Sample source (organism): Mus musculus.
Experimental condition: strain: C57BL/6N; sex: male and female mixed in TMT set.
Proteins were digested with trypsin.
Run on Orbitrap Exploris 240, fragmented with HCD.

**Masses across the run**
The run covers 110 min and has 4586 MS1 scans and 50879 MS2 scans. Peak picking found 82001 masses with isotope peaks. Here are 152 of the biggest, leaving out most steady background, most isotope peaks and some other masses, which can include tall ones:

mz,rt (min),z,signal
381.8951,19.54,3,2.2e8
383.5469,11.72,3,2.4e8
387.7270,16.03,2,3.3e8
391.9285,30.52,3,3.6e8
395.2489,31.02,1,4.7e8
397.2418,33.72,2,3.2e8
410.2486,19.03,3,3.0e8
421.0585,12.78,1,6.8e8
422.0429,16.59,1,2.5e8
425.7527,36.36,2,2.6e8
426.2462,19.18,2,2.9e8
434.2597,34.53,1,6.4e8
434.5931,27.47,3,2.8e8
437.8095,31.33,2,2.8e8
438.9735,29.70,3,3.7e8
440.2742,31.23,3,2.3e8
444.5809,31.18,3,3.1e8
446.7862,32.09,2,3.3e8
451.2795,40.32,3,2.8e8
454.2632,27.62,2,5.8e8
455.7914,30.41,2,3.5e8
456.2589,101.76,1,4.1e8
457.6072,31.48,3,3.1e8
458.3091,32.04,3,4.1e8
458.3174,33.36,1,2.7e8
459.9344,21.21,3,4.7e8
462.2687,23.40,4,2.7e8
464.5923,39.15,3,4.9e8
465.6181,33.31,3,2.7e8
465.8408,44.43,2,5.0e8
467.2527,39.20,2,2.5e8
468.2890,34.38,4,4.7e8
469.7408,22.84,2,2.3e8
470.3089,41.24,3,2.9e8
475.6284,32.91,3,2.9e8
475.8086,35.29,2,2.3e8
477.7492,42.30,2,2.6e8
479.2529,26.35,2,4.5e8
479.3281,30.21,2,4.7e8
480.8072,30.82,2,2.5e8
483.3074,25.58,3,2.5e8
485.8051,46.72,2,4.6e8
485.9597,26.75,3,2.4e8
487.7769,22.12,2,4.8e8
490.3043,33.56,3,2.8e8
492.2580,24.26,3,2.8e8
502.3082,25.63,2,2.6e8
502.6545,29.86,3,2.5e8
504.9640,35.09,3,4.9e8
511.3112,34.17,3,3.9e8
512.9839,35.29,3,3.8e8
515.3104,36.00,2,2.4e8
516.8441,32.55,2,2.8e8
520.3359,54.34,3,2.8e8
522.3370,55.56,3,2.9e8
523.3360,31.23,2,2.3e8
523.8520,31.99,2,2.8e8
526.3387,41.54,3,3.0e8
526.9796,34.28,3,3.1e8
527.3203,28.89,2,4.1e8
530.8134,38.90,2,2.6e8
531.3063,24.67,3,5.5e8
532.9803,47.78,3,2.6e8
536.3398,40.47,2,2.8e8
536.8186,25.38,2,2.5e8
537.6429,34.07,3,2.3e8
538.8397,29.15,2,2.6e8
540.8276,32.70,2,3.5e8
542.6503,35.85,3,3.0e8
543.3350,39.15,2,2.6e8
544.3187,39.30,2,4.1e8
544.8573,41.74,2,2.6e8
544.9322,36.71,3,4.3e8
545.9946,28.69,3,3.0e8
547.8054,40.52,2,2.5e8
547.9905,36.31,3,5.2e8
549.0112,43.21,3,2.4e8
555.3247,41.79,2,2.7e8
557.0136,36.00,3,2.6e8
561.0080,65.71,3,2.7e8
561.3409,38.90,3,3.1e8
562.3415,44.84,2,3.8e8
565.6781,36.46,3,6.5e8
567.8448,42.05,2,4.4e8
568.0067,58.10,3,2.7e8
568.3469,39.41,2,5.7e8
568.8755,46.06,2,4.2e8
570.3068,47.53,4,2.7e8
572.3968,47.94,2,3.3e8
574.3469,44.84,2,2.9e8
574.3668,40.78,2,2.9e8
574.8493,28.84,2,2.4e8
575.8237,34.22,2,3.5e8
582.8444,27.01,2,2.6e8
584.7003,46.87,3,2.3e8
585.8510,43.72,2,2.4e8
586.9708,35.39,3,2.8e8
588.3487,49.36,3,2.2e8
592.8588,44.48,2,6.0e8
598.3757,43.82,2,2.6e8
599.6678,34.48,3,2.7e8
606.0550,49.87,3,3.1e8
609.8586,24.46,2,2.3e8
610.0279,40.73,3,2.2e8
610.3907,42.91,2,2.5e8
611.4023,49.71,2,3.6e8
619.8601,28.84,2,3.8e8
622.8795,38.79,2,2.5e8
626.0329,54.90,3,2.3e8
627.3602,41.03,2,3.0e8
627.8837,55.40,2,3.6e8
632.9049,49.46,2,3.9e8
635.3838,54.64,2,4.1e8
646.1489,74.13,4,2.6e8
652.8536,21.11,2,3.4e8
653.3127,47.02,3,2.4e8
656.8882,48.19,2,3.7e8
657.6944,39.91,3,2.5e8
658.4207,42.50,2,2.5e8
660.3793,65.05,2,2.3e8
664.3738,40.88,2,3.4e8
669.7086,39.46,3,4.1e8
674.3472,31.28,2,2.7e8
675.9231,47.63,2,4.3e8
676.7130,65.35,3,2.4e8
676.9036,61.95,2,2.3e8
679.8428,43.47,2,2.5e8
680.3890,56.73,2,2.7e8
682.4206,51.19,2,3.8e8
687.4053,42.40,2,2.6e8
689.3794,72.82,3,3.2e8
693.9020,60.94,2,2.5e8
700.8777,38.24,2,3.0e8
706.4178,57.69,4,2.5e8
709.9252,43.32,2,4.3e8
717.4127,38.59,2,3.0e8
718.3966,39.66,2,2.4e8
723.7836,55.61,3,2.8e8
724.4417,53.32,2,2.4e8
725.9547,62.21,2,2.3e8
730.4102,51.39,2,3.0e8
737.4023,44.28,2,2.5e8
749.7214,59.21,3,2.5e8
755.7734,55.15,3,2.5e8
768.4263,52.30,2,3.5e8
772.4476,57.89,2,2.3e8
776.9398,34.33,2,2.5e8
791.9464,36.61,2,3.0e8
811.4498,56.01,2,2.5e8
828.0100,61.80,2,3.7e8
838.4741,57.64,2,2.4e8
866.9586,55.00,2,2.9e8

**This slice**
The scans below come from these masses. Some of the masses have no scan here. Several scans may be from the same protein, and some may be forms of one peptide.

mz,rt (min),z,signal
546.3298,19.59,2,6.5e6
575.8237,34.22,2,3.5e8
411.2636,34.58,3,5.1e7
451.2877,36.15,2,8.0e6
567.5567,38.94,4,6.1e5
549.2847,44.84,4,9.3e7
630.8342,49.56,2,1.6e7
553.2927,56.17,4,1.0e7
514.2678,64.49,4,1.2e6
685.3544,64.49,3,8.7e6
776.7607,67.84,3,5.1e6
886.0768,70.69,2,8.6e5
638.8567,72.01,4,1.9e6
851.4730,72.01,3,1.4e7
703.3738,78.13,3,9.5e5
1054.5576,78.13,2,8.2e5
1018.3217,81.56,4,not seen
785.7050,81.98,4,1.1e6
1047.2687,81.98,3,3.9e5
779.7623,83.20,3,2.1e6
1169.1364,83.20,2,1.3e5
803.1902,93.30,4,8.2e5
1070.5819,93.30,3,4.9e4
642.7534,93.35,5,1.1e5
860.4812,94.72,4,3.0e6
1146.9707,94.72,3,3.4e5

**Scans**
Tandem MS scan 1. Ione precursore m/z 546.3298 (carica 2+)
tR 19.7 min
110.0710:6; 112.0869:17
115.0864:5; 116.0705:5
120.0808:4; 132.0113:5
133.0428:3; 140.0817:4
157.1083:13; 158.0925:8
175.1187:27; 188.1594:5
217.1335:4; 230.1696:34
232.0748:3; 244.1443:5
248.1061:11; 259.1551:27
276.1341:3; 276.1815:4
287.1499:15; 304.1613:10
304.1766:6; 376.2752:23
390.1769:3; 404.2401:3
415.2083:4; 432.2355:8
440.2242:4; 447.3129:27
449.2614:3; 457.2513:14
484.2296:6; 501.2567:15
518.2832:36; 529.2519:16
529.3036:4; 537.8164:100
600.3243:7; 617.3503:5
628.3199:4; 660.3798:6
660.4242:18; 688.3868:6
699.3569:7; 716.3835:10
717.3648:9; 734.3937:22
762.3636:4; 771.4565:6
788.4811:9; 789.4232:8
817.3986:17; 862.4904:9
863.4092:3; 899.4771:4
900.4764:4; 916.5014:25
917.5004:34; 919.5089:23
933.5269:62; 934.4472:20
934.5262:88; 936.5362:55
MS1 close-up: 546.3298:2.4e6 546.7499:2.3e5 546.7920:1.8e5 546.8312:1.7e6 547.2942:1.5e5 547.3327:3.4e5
Labelled peaks: imm. R-NH3 at 112.0869; imm. F at 120.0808; tag ion at 230.1696; a2 at 276.1815; b2-NH3 at 287.1499; b2 at 304.1766; y1 at 376.2752; internal FQN at 390.1769; a3 at 404.2401; b3-NH3 at 415.2083; b3 at 432.2355; y2 at 447.3129; b4-NH3 at 529.2519; prec-NH3++ at 537.8164; b5-NH3 at 628.3199; y4 at 660.4242; a6 at 688.3868; b6-NH3 at 699.3569; b6 at 716.3835; y5-NH3 at 771.4565; y5 at 788.4811
Suggested sequence: RFQNVAK[+229.1629]
Certainty: strong, 90%
Source protein: Endoplasmin (Hsp90b1, P08113)

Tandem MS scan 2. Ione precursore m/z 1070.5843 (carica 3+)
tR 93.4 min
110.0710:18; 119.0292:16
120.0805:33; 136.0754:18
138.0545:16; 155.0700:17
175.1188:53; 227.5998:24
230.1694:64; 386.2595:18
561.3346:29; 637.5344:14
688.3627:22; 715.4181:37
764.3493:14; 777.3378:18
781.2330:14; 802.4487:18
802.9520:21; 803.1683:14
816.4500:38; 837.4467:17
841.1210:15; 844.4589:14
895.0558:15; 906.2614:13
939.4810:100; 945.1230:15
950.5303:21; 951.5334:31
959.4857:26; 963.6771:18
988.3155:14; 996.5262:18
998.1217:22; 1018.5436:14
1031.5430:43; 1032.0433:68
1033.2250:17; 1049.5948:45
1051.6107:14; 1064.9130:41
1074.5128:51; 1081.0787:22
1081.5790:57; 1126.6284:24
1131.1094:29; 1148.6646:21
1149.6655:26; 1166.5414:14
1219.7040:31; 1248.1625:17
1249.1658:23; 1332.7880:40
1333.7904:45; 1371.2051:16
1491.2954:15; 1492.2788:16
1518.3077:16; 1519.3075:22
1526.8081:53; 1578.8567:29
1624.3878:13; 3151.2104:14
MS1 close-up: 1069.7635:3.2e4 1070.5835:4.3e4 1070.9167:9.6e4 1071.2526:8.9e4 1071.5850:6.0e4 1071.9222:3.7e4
Labelled peaks: imm. F at 120.0805; y1 at 175.1188; tag ion at 230.1694; y5 at 561.3346; b4 at 715.4181; b10++ at 816.4500; y7 at 837.4467; b5 at 844.4589; b12++ at 939.4810; y8 at 950.5303; b6 at 959.4857; b14++ at 1031.5430; b14++ isotope at 1032.0433; y9 at 1049.5948; prec-NH3+++ at 1064.9130; b7 at 1074.5128; b15++ at 1081.0787; b15++ isotope at 1081.5790; y10 at 1148.6646; y10 isotope at 1149.6655; y11 at 1219.7040; y20++ at 1248.1625; y12 at 1332.7880; y12 isotope at 1333.7904; b23++ at 1518.3077; y14 at 1578.8567
Suggested sequence: IK[+229.1629]EDEDDK[+229.1629]TVMDLAVVLFETATLR
Certainty: very strong, 99%
Source protein: Endoplasmin (Hsp90b1, P08113)

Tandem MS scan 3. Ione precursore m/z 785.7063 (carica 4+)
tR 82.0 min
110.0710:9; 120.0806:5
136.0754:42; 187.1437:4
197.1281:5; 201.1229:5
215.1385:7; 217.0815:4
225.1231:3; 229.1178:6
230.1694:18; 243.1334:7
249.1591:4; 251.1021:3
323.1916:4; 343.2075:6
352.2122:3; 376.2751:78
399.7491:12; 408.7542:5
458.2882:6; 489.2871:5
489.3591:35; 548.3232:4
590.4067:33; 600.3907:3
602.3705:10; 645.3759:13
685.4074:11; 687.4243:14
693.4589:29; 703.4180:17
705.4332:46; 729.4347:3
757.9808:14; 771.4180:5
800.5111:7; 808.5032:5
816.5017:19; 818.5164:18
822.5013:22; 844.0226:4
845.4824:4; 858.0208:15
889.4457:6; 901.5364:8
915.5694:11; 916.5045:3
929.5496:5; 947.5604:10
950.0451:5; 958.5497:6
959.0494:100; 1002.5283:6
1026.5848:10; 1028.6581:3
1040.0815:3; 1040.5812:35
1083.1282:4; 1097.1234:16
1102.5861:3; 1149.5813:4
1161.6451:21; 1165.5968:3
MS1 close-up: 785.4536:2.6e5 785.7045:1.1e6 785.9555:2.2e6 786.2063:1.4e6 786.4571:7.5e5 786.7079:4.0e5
Labelled peaks: imm. Y at 136.0754; internal TI-CO at 187.1437; internal TI-H2O at 197.1281; internal LD-CO at 201.1229; internal TI at 215.1385; internal DT at 217.0815; internal LE-H2O at 225.1231; internal LD at 229.1178; tag ion at 230.1694; internal LE at 243.1334; y1 at 376.2751; b3 at 489.2871; y2 at 489.3591; y3 at 590.4067; internal LK[+229.1629]E at 600.3907; b4 at 602.3705; b5-H2O at 685.4074; y4-H2O at 687.4243; b9++ at 693.4589; b5 at 703.4180; y4 at 705.4332; internal LK[+229.1629]EE at 729.4347; b10++ at 757.9808; y5-H2O at 800.5111; b6 at 816.5017; y5 at 818.5164; b11++ at 822.5013; b12++ at 858.0208; b13++ at 901.5364; b7 at 915.5694; y6-H2O at 929.5496; y6 at 947.5604; b14-H2O++ at 950.0451; b14++ at 959.0494; b8 at 1028.6581; b15++ at 1040.5812; b16++ at 1097.1234; b17++ at 1161.6451
Suggested sequence: [+229.1629]-GTTITLVLK[+229.1629]EEASDYLELDTIK[+229.1629]
Certainty: very strong, 99%
Source protein: Endoplasmin (Hsp90b1, P08113)

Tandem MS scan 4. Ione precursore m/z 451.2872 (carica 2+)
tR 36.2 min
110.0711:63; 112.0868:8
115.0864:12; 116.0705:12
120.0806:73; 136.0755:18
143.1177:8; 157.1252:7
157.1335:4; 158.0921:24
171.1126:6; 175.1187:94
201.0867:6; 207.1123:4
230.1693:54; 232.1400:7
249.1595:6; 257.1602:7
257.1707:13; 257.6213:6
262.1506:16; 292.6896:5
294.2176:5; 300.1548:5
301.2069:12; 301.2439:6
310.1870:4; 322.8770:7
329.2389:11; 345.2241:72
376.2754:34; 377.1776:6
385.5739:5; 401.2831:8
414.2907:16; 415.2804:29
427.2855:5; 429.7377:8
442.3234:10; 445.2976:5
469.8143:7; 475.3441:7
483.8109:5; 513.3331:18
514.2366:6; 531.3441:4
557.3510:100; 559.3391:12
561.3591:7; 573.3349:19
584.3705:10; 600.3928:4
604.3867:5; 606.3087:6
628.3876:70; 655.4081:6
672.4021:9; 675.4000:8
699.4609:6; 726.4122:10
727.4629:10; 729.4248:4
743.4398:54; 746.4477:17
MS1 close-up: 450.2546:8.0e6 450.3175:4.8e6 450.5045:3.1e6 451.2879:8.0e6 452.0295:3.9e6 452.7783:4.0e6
Labelled peaks: none
Suggested sequence: unidentified

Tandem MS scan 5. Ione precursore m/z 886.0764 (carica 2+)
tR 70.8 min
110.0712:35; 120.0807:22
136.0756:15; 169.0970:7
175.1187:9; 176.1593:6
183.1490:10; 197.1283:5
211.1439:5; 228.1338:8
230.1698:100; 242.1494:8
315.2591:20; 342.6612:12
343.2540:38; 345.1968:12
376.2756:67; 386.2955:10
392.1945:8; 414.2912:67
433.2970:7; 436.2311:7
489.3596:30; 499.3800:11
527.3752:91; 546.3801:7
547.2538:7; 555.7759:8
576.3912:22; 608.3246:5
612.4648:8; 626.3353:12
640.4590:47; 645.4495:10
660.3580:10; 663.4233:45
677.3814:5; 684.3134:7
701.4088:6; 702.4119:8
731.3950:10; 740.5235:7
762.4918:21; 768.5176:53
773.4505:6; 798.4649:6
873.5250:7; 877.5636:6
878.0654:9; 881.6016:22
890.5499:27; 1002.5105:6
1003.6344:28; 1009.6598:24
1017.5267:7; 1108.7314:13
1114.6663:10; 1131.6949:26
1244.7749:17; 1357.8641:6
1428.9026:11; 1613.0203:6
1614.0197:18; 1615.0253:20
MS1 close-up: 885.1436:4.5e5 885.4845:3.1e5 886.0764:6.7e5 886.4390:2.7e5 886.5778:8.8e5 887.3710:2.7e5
Labelled peaks: internal QV at 228.1338; tag ion at 230.1698; internal IQ at 242.1494; a1 at 315.2591; b1 at 343.2540; y1 at 376.2756; a2 at 386.2955; b2 at 414.2912; y2 at 489.3596; a3 at 499.3800; b3 at 527.3752; y3 at 576.3912; a4 at 612.4648; b4 at 640.4590; y4 at 663.4233; a5 at 740.5235; y5 at 762.4918; b5 at 768.5176; y6-NH3 at 873.5250; prec-NH3++ at 877.5636; prec-NH3++ isotope at 878.0654; b6 at 881.6016; y6 at 890.5499; y7 at 1003.6344; b7 at 1009.6598; b8 at 1108.7314; y8-NH3 at 1114.6663; y8 at 1131.6949; y9 at 1244.7749; y10 at 1357.8641; y11 at 1428.9026
Suggested sequence: [+229.1629]-LALIQLQVSSIK[+229.1629]
Certainty: very strong, 99%
Source protein: Omega-amidase NIT2 (Nit2, Q9JHW2)

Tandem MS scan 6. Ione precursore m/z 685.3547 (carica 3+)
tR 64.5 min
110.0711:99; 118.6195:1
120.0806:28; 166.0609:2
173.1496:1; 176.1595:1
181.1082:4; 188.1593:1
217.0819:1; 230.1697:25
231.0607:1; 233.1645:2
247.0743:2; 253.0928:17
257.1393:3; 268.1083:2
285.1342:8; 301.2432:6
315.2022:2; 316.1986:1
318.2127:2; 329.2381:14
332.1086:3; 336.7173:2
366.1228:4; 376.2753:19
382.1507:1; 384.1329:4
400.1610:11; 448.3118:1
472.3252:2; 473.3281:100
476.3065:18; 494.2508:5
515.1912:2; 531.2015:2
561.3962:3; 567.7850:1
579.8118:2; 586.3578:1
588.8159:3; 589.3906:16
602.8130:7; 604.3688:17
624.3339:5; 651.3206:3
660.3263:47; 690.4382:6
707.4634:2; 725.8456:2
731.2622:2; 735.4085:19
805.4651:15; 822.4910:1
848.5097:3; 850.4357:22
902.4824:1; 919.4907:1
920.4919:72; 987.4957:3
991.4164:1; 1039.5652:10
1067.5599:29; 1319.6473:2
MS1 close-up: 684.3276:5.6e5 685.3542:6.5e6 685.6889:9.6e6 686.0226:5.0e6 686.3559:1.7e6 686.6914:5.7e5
Labelled peaks: imm. H at 110.0711; imm. F at 120.0806; internal TD at 217.0819; tag ion at 230.1697; internal DD at 231.0607; internal DM at 247.0743; internal HD at 253.0928; internal FH-CO at 257.1393; internal FH at 285.1342; a1 at 301.2432; b1 at 329.2381; internal TDD at 332.1086; y1 at 376.2753; internal HDM at 384.1329; internal DFH at 400.1610; a2 at 448.3118; y2 at 473.3281; b2 at 476.3065; y6++ at 494.2508; internal DDFH at 515.1912; internal FHDM at 531.2015; a3 at 561.3962; y7++ at 567.7850; y3-H2O at 586.3578; b3 at 589.3906; b8++ at 602.8130; y3 at 604.3688; b9-H2O++ at 651.3206; b9++ at 660.3263; b4 at 690.4382; b10++ at 725.8456; y4 at 735.4085; b5 at 805.4651; y5 at 850.4357; b6-H2O at 902.4824; b6 at 920.4919; y6 at 987.4957; a7 at 1039.5652; b7 at 1067.5599; b9 at 1319.6473
Suggested sequence: [+229.1629]-VFITDDFHDMMPK[+229.1629]
Certainty: very strong, 99%
Source protein: Endoplasmin (Hsp90b1, P08113)

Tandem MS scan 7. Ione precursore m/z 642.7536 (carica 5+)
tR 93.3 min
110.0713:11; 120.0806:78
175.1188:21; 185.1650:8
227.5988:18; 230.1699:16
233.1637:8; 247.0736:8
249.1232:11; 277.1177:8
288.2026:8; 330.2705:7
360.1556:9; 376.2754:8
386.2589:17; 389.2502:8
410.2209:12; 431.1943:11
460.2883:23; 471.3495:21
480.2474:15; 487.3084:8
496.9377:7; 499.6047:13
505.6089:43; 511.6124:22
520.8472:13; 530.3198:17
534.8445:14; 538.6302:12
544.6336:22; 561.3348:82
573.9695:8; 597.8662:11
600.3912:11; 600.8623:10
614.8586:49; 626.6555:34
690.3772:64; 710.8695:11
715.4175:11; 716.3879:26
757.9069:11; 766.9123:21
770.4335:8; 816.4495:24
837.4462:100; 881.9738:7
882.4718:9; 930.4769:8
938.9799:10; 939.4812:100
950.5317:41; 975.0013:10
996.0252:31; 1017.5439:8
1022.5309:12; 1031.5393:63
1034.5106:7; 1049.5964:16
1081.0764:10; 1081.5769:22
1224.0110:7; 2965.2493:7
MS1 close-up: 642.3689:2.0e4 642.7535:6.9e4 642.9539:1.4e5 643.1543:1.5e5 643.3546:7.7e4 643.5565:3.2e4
The same neutral mass as scan 2, at another charge and at about the same time. Recurring here: scan 2's b12++, b14++, b15++, y1, y5, y7, y8 and y9.
Labelled peaks: imm. F at 120.0806; y1 at 175.1188; tag ion at 230.1699; internal MD at 247.0736; internal FE-CO at 249.1232; internal FE at 277.1177; y2 at 288.2026; internal MDL at 360.1556; y3 at 389.2502; y7-H2O++ at 410.2209; internal MDLA at 431.1943; y4 at 460.2883; b2 at 471.3495; b6++ at 480.2474; internal K[+229.1629]E at 487.3084; b9+++ at 511.6124; b10+++ at 544.6336; y5 at 561.3348; b3 at 600.3912; b12+++ at 626.6555; y6 at 690.3772; b4 at 715.4175; b8++ at 716.3879; b9-H2O++ at 757.9069; b9++ at 766.9123; b10++ at 816.4495; y7 at 837.4462; b11++ at 881.9738; b11++ isotope at 882.4718; b12-H2O++ at 930.4769; b12++ at 939.4812; y8 at 950.5317; b13++ at 996.0252; b14-H2O++ at 1022.5309; b14++ at 1031.5393; y9 at 1049.5964; b15++ at 1081.0764; b15++ isotope at 1081.5769
Suggested sequence: IK[+229.1629]EDEDDK[+229.1629]TVMDLAVVLFETATLR
Certainty: very strong, 99%
Source protein: Endoplasmin (Hsp90b1, P08113)

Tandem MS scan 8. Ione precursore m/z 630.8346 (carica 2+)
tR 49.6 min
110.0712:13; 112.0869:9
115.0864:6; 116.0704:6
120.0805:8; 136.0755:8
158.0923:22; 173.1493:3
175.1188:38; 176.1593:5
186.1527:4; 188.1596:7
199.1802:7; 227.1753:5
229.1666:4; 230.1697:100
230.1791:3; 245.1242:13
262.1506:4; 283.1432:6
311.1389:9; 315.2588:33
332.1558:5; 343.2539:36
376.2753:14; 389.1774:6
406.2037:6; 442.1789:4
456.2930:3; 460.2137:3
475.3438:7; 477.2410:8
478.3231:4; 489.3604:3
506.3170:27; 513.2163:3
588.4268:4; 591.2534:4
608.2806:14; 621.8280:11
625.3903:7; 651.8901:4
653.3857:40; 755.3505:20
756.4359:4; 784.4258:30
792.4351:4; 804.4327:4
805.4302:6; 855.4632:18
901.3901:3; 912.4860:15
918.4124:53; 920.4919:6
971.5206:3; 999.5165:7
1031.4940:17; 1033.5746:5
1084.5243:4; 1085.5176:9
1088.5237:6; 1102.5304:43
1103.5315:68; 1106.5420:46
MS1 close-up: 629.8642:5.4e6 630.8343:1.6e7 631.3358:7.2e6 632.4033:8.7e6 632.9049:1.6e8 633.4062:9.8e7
Labelled peaks: imm. R-NH3 at 112.0869; imm. F at 120.0805; imm. Y at 136.0755; y1-NH3 at 158.0923; y1 at 175.1188; tag ion at 230.1697; y2-NH3 at 245.1242; y2 at 262.1506; internal YF-CO at 283.1432; internal YF at 311.1389; a1 at 315.2588; y3-NH3 at 332.1558; b1 at 343.2539; y4-NH3 at 389.1774; y4 at 406.2037; internal YFM at 442.1789; y5-NH3 at 460.2137; y5 at 477.2410; a2 at 478.3231; b2 at 506.3170; internal YFMA at 513.2163; y6-NH3 at 591.2534; y6 at 608.2806; prec-H2O++ at 621.8280; a3 at 625.3903; b3 at 653.3857; y7 at 755.3505; a4 at 756.4359; b4 at 784.4258; b5 at 855.4632; y8-NH3 at 901.3901; b6 at 912.4860; y8 at 918.4124; a7 at 971.5206; b7 at 999.5165
Suggested sequence: [+229.1629]-IYFMAGSSR
Certainty: very strong, 99%
Source protein: Endoplasmin (Hsp90b1, P08113)

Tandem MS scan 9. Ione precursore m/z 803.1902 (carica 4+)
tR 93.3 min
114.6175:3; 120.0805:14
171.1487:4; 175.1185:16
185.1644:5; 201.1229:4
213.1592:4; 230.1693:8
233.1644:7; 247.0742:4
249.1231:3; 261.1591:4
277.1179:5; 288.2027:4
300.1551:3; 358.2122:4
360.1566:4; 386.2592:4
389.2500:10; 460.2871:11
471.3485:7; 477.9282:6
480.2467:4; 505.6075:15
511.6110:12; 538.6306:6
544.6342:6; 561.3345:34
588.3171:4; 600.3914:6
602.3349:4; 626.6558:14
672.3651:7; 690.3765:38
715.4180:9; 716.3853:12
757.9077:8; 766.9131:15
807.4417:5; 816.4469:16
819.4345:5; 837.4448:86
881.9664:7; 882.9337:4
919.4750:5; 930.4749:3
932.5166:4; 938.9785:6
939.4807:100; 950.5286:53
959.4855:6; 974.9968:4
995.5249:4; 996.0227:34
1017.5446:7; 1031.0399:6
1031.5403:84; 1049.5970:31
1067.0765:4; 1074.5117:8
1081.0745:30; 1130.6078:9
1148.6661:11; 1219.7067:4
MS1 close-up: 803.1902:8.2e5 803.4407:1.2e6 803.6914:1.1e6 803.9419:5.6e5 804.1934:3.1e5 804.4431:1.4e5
Same neutral mass as scan 7, at another charge and at about the same time. The peaks in common include that scan's y2, y3, y4, y5, y6, y7, y8 and y9.
Labelled peaks: imm. F at 120.0805; y1 at 175.1185; internal VL-CO at 185.1644; internal TV at 201.1229; internal VL at 213.1592; tag ion at 230.1693; internal LF-CO at 233.1644; internal MD at 247.0742; internal FE-CO at 249.1231; internal LF at 261.1591; internal FE at 277.1179; y2 at 288.2027; internal DLA at 300.1551; b4++ at 358.2122; internal MDL at 360.1566; y3 at 389.2500; y4 at 460.2871; b2 at 471.3485; b8+++ at 477.9282; b6++ at 480.2467; b9+++ at 511.6110; b10+++ at 544.6342; y5 at 561.3345; b11+++ at 588.3171; b3 at 600.3914; internal K[+229.1629]ED at 602.3349; b12+++ at 626.6558; y6-H2O at 672.3651; y6 at 690.3765; b4 at 715.4180; b8++ at 716.3853; b9-H2O++ at 757.9077; b9++ at 766.9131; b10-H2O++ at 807.4417; b10++ at 816.4469; y7-H2O at 819.4345; y7 at 837.4448; b11++ at 881.9664; b12-H2O++ at 930.4749; y8-H2O at 932.5166; b12++ at 939.4807; y8 at 950.5286; b6 at 959.4855; b13++ at 996.0227; b14++ at 1031.5403; y9 at 1049.5970; b7 at 1074.5117; b15++ at 1081.0745; b16++ at 1130.6078; y10 at 1148.6661; y11 at 1219.7067
Suggested sequence: IK[+229.1629]EDEDDK[+229.1629]TVMDLAVVLFETATLR
Certainty: very strong, 99%
Source protein: Endoplasmin (Hsp90b1, P08113)

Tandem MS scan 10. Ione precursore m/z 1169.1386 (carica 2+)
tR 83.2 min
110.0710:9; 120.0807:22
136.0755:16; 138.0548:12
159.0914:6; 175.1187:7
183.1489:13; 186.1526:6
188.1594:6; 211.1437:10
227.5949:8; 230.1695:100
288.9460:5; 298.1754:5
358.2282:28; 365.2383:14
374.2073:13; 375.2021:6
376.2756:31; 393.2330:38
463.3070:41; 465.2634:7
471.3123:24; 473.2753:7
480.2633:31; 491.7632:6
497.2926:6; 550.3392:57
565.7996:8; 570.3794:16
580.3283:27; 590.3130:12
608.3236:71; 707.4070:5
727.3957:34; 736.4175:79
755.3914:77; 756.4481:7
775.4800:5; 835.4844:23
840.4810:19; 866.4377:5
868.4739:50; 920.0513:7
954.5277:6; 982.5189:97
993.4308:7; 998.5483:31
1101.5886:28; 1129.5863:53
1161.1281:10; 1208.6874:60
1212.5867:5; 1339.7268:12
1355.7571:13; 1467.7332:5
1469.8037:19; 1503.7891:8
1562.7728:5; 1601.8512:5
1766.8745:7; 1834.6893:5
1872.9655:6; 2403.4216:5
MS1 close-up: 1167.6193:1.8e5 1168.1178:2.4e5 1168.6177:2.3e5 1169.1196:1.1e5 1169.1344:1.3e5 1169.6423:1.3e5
Labelled peaks: imm. F at 120.0807; imm. Y at 136.0755; imm. W at 159.0914; internal PI-CO at 183.1489; internal PI at 211.1437; tag ion at 230.1695; a1 at 365.2383; internal PIY at 374.2073; internal FIN at 375.2021; y1 at 376.2756; b1 at 393.2330; y2 at 463.3070; internal PIYV at 473.2753; b2 at 480.2633; y3 at 550.3392; a3 at 580.3283; b3-H2O at 590.3130; b3 at 608.3236; a4 at 727.3957; y4 at 736.4175; b4 at 755.3914; y5 at 835.4844; a5 at 840.4810; b5 at 868.4739; a6 at 954.5277; b6 at 982.5189; y6 at 998.5483; a7 at 1101.5886; b7 at 1129.5863; y8 at 1208.6874; b9 at 1339.7268; y9 at 1355.7571; y10 at 1469.8037; b11 at 1601.8512
Suggested sequence: [+229.1629]-YSQFINFPIYVWSSK[+229.1629]
Certainty: very strong, 99%
Source protein: Endoplasmin (Hsp90b1, P08113)

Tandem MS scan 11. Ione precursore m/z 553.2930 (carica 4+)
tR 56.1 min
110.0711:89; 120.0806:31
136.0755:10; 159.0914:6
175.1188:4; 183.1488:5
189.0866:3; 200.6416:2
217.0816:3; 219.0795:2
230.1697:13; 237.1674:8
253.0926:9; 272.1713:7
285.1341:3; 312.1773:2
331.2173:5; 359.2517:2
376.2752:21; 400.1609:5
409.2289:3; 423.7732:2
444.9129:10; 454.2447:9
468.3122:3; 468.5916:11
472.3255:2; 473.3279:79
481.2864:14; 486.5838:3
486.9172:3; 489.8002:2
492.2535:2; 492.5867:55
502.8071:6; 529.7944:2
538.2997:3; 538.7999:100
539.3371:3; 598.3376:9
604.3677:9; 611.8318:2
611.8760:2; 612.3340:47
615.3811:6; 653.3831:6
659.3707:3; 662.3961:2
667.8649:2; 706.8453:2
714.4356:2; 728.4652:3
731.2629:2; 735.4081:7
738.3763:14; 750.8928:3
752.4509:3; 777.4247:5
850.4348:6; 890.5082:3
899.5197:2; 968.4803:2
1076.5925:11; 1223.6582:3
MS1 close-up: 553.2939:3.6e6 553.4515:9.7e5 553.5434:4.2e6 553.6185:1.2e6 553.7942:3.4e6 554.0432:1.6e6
Against scan 6, the neutral mass is about 156.10 Da heavier. Recurring here: scan 6's y1, y2, y3, y4 and y5. Shifted by that mass, divided by the ion's charge: scan 6's b6 to 1076.5925 (b7 here), b7 to 1223.6582 (b8 here), b9++ to 738.3763 (b10++ here).
Labelled peaks: imm. H at 110.0711; imm. F at 120.0806; internal TD-CO at 189.0866; internal TD at 217.0816; tag ion at 230.1697; y2++ at 237.1674; internal HD at 253.0926; internal FH at 285.1341; y1-NH3 at 359.2517; y1 at 376.2752; internal DFH at 400.1609; b5++ at 423.7732; b9+++ at 454.2447; b2-NH3 at 468.3122; y2 at 473.3279; b6++ at 481.2864; b10+++ at 492.5867; b7-H2O++ at 529.7944; b7++ at 538.7999; y3 at 604.3677; b8++ at 612.3340; b3-NH3 at 615.3811; b4-NH3 at 728.4652; y4 at 735.4081; b10++ at 738.3763; y5 at 850.4348; b7 at 1076.5925; b8 at 1223.6582
Suggested sequence: [+229.1629]-RVFITDDFHDMMPK[+229.1629]
Certainty: very strong, 99%
Source protein: Endoplasmin (Hsp90b1, P08113)

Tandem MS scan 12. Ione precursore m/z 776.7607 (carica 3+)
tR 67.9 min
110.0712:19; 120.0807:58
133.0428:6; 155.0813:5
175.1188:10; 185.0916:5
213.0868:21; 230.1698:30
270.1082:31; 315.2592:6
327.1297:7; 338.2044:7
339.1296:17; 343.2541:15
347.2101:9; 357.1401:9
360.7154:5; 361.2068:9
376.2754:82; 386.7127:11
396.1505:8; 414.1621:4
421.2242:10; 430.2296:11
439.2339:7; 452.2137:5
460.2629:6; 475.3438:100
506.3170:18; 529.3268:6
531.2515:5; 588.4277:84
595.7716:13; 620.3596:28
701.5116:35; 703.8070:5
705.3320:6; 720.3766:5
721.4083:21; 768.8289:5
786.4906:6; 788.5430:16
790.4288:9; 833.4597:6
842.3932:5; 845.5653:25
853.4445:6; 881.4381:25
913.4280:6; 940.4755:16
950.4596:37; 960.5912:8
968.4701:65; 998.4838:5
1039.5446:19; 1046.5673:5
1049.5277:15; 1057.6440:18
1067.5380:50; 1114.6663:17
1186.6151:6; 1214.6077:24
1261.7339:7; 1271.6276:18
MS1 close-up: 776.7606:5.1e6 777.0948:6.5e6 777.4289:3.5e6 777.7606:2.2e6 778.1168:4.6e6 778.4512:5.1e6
Labelled peaks: imm. F at 120.0807; imm. C(cam) at 133.0428; internal GP at 155.0813; internal PD-CO at 185.0916; internal PD at 213.0868; tag ion at 230.1698; internal GPD at 270.1082; a1 at 315.2592; internal GPDG at 327.1297; b1 at 343.2541; internal PDGS at 357.1401; y1 at 376.2754; y2 at 475.3438; b2 at 506.3170; y8++ at 529.3268; y3 at 588.4277; b3 at 620.3596; y4 at 701.5116; b4 at 721.4083; y5 at 788.5430; y6 at 845.5653; a5 at 853.4445; b5 at 881.4381; a6 at 940.4755; b6-H2O at 950.4596; y7 at 960.5912; b6 at 968.4701; a7 at 1039.5446; b7-H2O at 1049.5277; y8 at 1057.6440; b7 at 1067.5380; y9 at 1114.6663; a8 at 1186.6151; b8 at 1214.6077; y10 at 1261.7339; b9 at 1271.6276
Suggested sequence: [+229.1629]-LYNTC[+57.0215]SVFGPDGSLLVK[+229.1629]
Certainty: very strong, 99%
Source protein: Omega-amidase NIT2 (Nit2, Q9JHW2)

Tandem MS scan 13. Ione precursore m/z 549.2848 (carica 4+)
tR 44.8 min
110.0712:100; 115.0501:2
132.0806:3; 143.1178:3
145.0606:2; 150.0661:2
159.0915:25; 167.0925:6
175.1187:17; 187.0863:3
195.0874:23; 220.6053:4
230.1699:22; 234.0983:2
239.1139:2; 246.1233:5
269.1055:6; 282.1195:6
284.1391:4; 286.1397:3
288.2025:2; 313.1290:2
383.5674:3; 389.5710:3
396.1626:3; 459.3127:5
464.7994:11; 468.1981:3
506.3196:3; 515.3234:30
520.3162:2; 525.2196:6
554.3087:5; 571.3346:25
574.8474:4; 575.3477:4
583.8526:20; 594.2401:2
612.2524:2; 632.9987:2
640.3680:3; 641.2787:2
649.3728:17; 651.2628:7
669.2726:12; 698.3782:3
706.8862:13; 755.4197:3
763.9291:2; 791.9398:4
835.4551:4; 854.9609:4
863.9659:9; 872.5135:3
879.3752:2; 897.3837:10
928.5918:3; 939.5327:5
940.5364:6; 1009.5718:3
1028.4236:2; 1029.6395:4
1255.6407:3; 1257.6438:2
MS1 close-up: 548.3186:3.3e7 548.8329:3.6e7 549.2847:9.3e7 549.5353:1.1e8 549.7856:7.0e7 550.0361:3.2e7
Labelled peaks: none
Suggested sequence: no peptide assigned

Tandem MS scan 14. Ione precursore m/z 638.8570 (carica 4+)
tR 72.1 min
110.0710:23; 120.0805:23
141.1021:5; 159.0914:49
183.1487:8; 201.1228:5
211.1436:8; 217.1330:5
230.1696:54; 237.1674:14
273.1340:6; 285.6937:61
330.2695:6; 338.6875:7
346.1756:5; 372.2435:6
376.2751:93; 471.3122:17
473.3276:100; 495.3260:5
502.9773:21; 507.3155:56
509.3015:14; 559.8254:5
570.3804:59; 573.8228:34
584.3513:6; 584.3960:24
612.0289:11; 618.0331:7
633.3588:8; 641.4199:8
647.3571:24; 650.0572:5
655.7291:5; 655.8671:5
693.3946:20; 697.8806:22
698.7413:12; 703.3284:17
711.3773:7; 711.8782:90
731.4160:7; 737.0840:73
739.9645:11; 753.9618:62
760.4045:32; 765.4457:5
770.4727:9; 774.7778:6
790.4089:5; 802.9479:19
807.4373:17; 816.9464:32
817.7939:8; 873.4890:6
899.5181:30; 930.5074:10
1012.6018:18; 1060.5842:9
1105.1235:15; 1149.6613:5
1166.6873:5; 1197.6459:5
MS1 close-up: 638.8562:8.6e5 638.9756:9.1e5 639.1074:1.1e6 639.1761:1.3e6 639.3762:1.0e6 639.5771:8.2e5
Labelled peaks: imm. F at 120.0805; imm. W at 159.0914; tag ion at 230.1696; y3-NH3++ at 338.6875; y1 at 376.2751; y2 at 507.3155; b5++ at 509.3015; b6++ at 573.8228; b7++ at 647.3571; y3 at 693.3946; b8++ at 711.8782; b9++ at 760.4045; y4-NH3 at 790.4089; y4 at 807.4373; b10++ at 816.9464; b11++ at 873.4890; b12++ at 930.5074
Suggested sequence: [+229.1629]-EATEK[+229.1629]EFEPLLNWMK[+229.1629]
Certainty: very strong, 99%
Source protein: Endoplasmin (Hsp90b1, P08113)
Likely interfering peptide: [+229.1629]-AAVLWELHK[+229.1629]PFTIEDIEVAPPK[+229.1629] (5+, m/z 638.98): b2 at 372.2435; b3 at 471.3122; y2 at 473.3276; y3 at 570.3804; b4 at 584.3960; y4 at 641.4199; b5 at 770.4727; b6 at 899.5181; b7 at 1012.6018; b8 at 1149.6613

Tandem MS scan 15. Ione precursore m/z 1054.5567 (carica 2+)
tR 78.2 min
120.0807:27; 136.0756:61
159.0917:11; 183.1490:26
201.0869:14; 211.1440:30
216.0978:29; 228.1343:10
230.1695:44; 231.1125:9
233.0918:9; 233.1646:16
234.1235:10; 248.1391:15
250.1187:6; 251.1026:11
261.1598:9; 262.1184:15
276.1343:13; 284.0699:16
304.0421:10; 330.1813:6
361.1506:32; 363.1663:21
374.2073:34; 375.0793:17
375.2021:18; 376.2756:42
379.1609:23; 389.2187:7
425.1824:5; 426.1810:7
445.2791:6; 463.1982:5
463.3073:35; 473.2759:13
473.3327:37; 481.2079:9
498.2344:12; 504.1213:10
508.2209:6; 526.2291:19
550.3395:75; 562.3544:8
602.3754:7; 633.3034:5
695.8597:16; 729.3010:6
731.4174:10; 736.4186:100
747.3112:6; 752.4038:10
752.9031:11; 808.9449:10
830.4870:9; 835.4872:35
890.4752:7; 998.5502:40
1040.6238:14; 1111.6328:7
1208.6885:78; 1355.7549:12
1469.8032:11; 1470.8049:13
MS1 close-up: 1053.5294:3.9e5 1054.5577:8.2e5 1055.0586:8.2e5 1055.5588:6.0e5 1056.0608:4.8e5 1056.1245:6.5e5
Against scan 10, the neutral mass is about 229.16 Da lighter. Recurring here: scan 10's y2, y3, y4, y5, y6, y8, y9 and y10. Moved by the same mass: scan 10's b2 to 251.1026, b3 to 379.1609, b4 to 526.2291.
Labelled peaks: imm. F at 120.0807; imm. Y at 136.0756; imm. W at 159.0917; internal PI-CO at 183.1490; internal PI at 211.1440; internal SQ at 216.0978; internal IN at 228.1343; tag ion at 230.1695; b2-H2O at 233.0918; internal FI-CO at 233.1646; internal NF-CO at 234.1235; internal QF-CO at 248.1391; b2 at 251.1026; internal FI at 261.1598; internal NF at 262.1184; internal QF at 276.1343; b3-H2O at 361.1506; internal SQF at 363.1663; internal PIY at 374.2073; internal FIN at 375.2021; y1 at 376.2756; b3 at 379.1609; internal QFI at 389.2187; y2 at 463.3073; internal PIYV at 473.2759; a4 at 498.2344; b4-H2O at 508.2209; b4 at 526.2291; y3 at 550.3395; y4 at 736.4186; y5 at 835.4872; y6 at 998.5502; y7 at 1111.6328; y8 at 1208.6885; y9 at 1355.7549; y10 at 1469.8032; y10 isotope at 1470.8049
Suggested sequence: YSQFINFPIYVWSSK[+229.1629]
Certainty: very strong, 99%
Source protein: Endoplasmin (Hsp90b1, P08113)

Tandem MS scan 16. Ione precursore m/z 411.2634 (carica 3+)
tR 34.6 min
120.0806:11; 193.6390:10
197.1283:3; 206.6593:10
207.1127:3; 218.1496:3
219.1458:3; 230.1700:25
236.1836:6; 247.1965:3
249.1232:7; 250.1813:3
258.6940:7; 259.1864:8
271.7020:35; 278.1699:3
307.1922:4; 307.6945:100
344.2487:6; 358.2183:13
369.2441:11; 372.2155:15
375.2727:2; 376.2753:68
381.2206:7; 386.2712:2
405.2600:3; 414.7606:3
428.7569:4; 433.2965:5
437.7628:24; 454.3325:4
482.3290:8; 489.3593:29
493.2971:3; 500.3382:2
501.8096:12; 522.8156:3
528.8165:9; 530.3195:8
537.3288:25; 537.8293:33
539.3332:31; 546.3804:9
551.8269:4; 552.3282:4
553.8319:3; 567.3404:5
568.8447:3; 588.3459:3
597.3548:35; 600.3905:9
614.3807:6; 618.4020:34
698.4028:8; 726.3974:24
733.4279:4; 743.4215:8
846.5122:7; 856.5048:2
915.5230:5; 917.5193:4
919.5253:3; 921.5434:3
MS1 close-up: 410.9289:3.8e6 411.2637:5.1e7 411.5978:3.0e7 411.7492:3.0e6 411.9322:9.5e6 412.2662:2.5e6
Labelled peaks: tag ion at 230.1700; b4++ at 307.6945; b5++ at 372.2155; y1 at 376.2753; prec-H2O+++ at 405.2600; b6++ at 428.7569; y6++ at 437.7628; b3-H2O at 482.3290; y2 at 489.3593; b3 at 500.3382; b4-NH3 at 597.3548; y3-H2O at 600.3905; b4 at 614.3807; y3 at 618.4020; b5-NH3 at 726.3974; b5 at 743.4215; b6 at 856.5048
Suggested sequence: K[+229.1629]AANEIK[+229.1629]
Certainty: very weak, 35%

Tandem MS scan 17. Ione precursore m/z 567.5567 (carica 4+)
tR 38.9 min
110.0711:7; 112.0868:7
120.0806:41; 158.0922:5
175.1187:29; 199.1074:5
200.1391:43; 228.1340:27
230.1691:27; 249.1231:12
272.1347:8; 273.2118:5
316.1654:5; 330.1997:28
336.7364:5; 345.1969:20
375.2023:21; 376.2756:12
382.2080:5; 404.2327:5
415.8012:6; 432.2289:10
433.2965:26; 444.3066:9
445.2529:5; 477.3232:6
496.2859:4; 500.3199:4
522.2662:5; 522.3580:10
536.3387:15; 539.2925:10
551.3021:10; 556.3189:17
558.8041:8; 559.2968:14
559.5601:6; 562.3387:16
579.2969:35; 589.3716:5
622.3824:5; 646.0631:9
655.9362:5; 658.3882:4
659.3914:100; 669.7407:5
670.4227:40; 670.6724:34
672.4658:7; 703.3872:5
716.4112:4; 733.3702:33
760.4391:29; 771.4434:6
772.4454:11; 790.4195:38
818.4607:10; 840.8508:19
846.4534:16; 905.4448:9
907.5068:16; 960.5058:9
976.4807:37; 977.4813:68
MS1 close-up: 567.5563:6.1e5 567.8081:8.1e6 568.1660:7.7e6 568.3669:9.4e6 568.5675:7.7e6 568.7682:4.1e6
Labelled peaks: none
Suggested sequence: not identified

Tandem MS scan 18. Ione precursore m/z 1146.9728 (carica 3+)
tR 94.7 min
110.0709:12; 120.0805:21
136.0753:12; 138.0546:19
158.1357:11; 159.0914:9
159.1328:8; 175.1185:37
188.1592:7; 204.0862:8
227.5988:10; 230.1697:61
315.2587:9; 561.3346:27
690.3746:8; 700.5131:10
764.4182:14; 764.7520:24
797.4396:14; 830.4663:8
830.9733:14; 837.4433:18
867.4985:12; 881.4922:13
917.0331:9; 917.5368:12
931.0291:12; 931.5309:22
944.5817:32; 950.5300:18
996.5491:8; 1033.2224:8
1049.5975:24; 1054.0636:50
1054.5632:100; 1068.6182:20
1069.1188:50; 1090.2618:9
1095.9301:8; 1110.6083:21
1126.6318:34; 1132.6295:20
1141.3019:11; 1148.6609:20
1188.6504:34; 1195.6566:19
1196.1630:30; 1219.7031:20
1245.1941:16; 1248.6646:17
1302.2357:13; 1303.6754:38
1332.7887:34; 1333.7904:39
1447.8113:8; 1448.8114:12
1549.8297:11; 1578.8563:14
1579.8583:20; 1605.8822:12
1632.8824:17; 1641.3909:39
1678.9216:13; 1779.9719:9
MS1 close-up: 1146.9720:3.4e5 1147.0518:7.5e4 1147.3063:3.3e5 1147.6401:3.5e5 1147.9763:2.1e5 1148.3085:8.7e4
Relative to scan 9, this peptide measures about 229.16 Da heavier. The peaks in common include scan 9's y1, y5, y6, y7, y8, y9, y10 and y11. Moved by the same mass, divided by the ion's charge: that scan's b2 to 700.5131, b4 to 944.5817, b6 to 1188.6504, b7 to 1303.6754, b8++ to 830.9733.
Labelled peaks: imm. F at 120.0805; y1 at 175.1185; tag ion at 230.1697; a1 at 315.2587; y5 at 561.3346; y6 at 690.3746; b2 at 700.5131; y15-H2O++ at 830.4663; b8++ at 830.9733; y7 at 837.4433; b9++ at 881.4922; b10++ at 931.0291; b10++ isotope at 931.5309; b4 at 944.5817; y8 at 950.5300; b11++ at 996.5491; y9 at 1049.5975; b12++ at 1054.0636; b12++ isotope at 1054.5632; y17++ at 1068.6182; y17++ isotope at 1069.1188; b13++ at 1110.6083; prec-NH3+++ at 1141.3019; y10 at 1148.6609; b6 at 1188.6504; b15++ at 1195.6566; b15++ isotope at 1196.1630; y11 at 1219.7031; b16++ at 1245.1941; b7 at 1303.6754; y12 at 1332.7887; y12 isotope at 1333.7904; y13 at 1447.8113; y13 isotope at 1448.8114; y14 at 1578.8563; y14 isotope at 1579.8583; b23++ at 1632.8824
Suggested sequence: [+229.1629]-IK[+229.1629]EDEDDK[+229.1629]TVMDLAVVLFETATLR
Certainty: very strong, 99%
Source protein: Endoplasmin (Hsp90b1, P08113)

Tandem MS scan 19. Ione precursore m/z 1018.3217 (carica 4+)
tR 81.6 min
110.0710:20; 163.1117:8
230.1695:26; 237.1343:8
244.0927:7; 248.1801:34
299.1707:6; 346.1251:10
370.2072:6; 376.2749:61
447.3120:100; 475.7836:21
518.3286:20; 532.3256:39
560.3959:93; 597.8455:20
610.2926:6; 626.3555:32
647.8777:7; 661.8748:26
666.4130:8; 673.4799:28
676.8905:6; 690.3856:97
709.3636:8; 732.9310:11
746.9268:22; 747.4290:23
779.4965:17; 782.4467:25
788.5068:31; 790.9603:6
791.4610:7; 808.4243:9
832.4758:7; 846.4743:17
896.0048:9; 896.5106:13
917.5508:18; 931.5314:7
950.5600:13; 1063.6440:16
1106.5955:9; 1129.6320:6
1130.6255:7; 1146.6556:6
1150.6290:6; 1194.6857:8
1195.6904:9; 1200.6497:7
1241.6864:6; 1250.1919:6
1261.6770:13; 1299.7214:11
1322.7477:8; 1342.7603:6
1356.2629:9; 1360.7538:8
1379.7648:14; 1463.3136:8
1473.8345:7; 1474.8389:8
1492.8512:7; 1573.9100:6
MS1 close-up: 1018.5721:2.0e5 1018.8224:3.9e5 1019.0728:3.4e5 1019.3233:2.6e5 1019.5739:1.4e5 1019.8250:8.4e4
Labelled peaks: none
Suggested sequence: unidentified

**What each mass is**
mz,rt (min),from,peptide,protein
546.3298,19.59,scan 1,RFQNVAK[+229.1629],Hsp90b1
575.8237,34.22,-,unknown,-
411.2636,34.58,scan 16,K[+229.1629]AANEIK[+229.1629] (only a guess),-
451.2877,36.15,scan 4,unknown,-
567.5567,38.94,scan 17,unknown,-
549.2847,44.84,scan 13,unknown,-
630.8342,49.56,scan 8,[+229.1629]-IYFMAGSSR,Hsp90b1
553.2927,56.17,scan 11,[+229.1629]-RVFITDDFHDMMPK[+229.1629],Hsp90b1
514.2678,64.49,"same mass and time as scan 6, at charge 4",[+229.1629]-VFITDDFHDMMPK[+229.1629],Hsp90b1
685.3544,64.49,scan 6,[+229.1629]-VFITDDFHDMMPK[+229.1629],Hsp90b1
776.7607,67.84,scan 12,[+229.1629]-LYNTC[+57.0215]SVFGPDGSLLVK[+229.1629],Nit2
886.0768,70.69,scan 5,[+229.1629]-LALIQLQVSSIK[+229.1629],Nit2
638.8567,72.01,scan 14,[+229.1629]-EATEK[+229.1629]EFEPLLNWMK[+229.1629],Hsp90b1
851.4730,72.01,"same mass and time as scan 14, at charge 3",[+229.1629]-EATEK[+229.1629]EFEPLLNWMK[+229.1629],Hsp90b1
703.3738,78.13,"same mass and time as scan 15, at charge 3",YSQFINFPIYVWSSK[+229.1629],Hsp90b1
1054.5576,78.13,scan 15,YSQFINFPIYVWSSK[+229.1629],Hsp90b1
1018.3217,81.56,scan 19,unknown,-
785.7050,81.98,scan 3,[+229.1629]-GTTITLVLK[+229.1629]EEASDYLELDTIK[+229.1629],Hsp90b1
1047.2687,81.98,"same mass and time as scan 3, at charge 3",[+229.1629]-GTTITLVLK[+229.1629]EEASDYLELDTIK[+229.1629],Hsp90b1
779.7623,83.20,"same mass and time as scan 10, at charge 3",[+229.1629]-YSQFINFPIYVWSSK[+229.1629],Hsp90b1
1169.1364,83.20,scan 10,[+229.1629]-YSQFINFPIYVWSSK[+229.1629],Hsp90b1
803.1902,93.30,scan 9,IK[+229.1629]EDEDDK[+229.1629]TVMDLAVVLFETATLR,Hsp90b1
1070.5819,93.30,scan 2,IK[+229.1629]EDEDDK[+229.1629]TVMDLAVVLFETATLR,Hsp90b1
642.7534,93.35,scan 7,IK[+229.1629]EDEDDK[+229.1629]TVMDLAVVLFETATLR,Hsp90b1
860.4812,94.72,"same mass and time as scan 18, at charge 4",[+229.1629]-IK[+229.1629]EDEDDK[+229.1629]TVMDLAVVLFETATLR,Hsp90b1
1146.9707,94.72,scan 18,[+229.1629]-IK[+229.1629]EDEDDK[+229.1629]TVMDLAVVLFETATLR,Hsp90b1

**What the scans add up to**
- Scans 1, 2, 3, 6, 7, 8, 9, 10, 11, 14, 15 and 18: 8 peptides of Endoplasmin (Hsp90b1, P08113). These scans cover residues 244-265, 271-285, 415-428, 538-546, 587-593, 609-623 and 701-724 of its 802 residues.
- Scans 5 and 12: 2 peptides of Omega-amidase NIT2 (Nit2, Q9JHW2). These scans cover residues 6-17 and 93-109 of its 276 residues.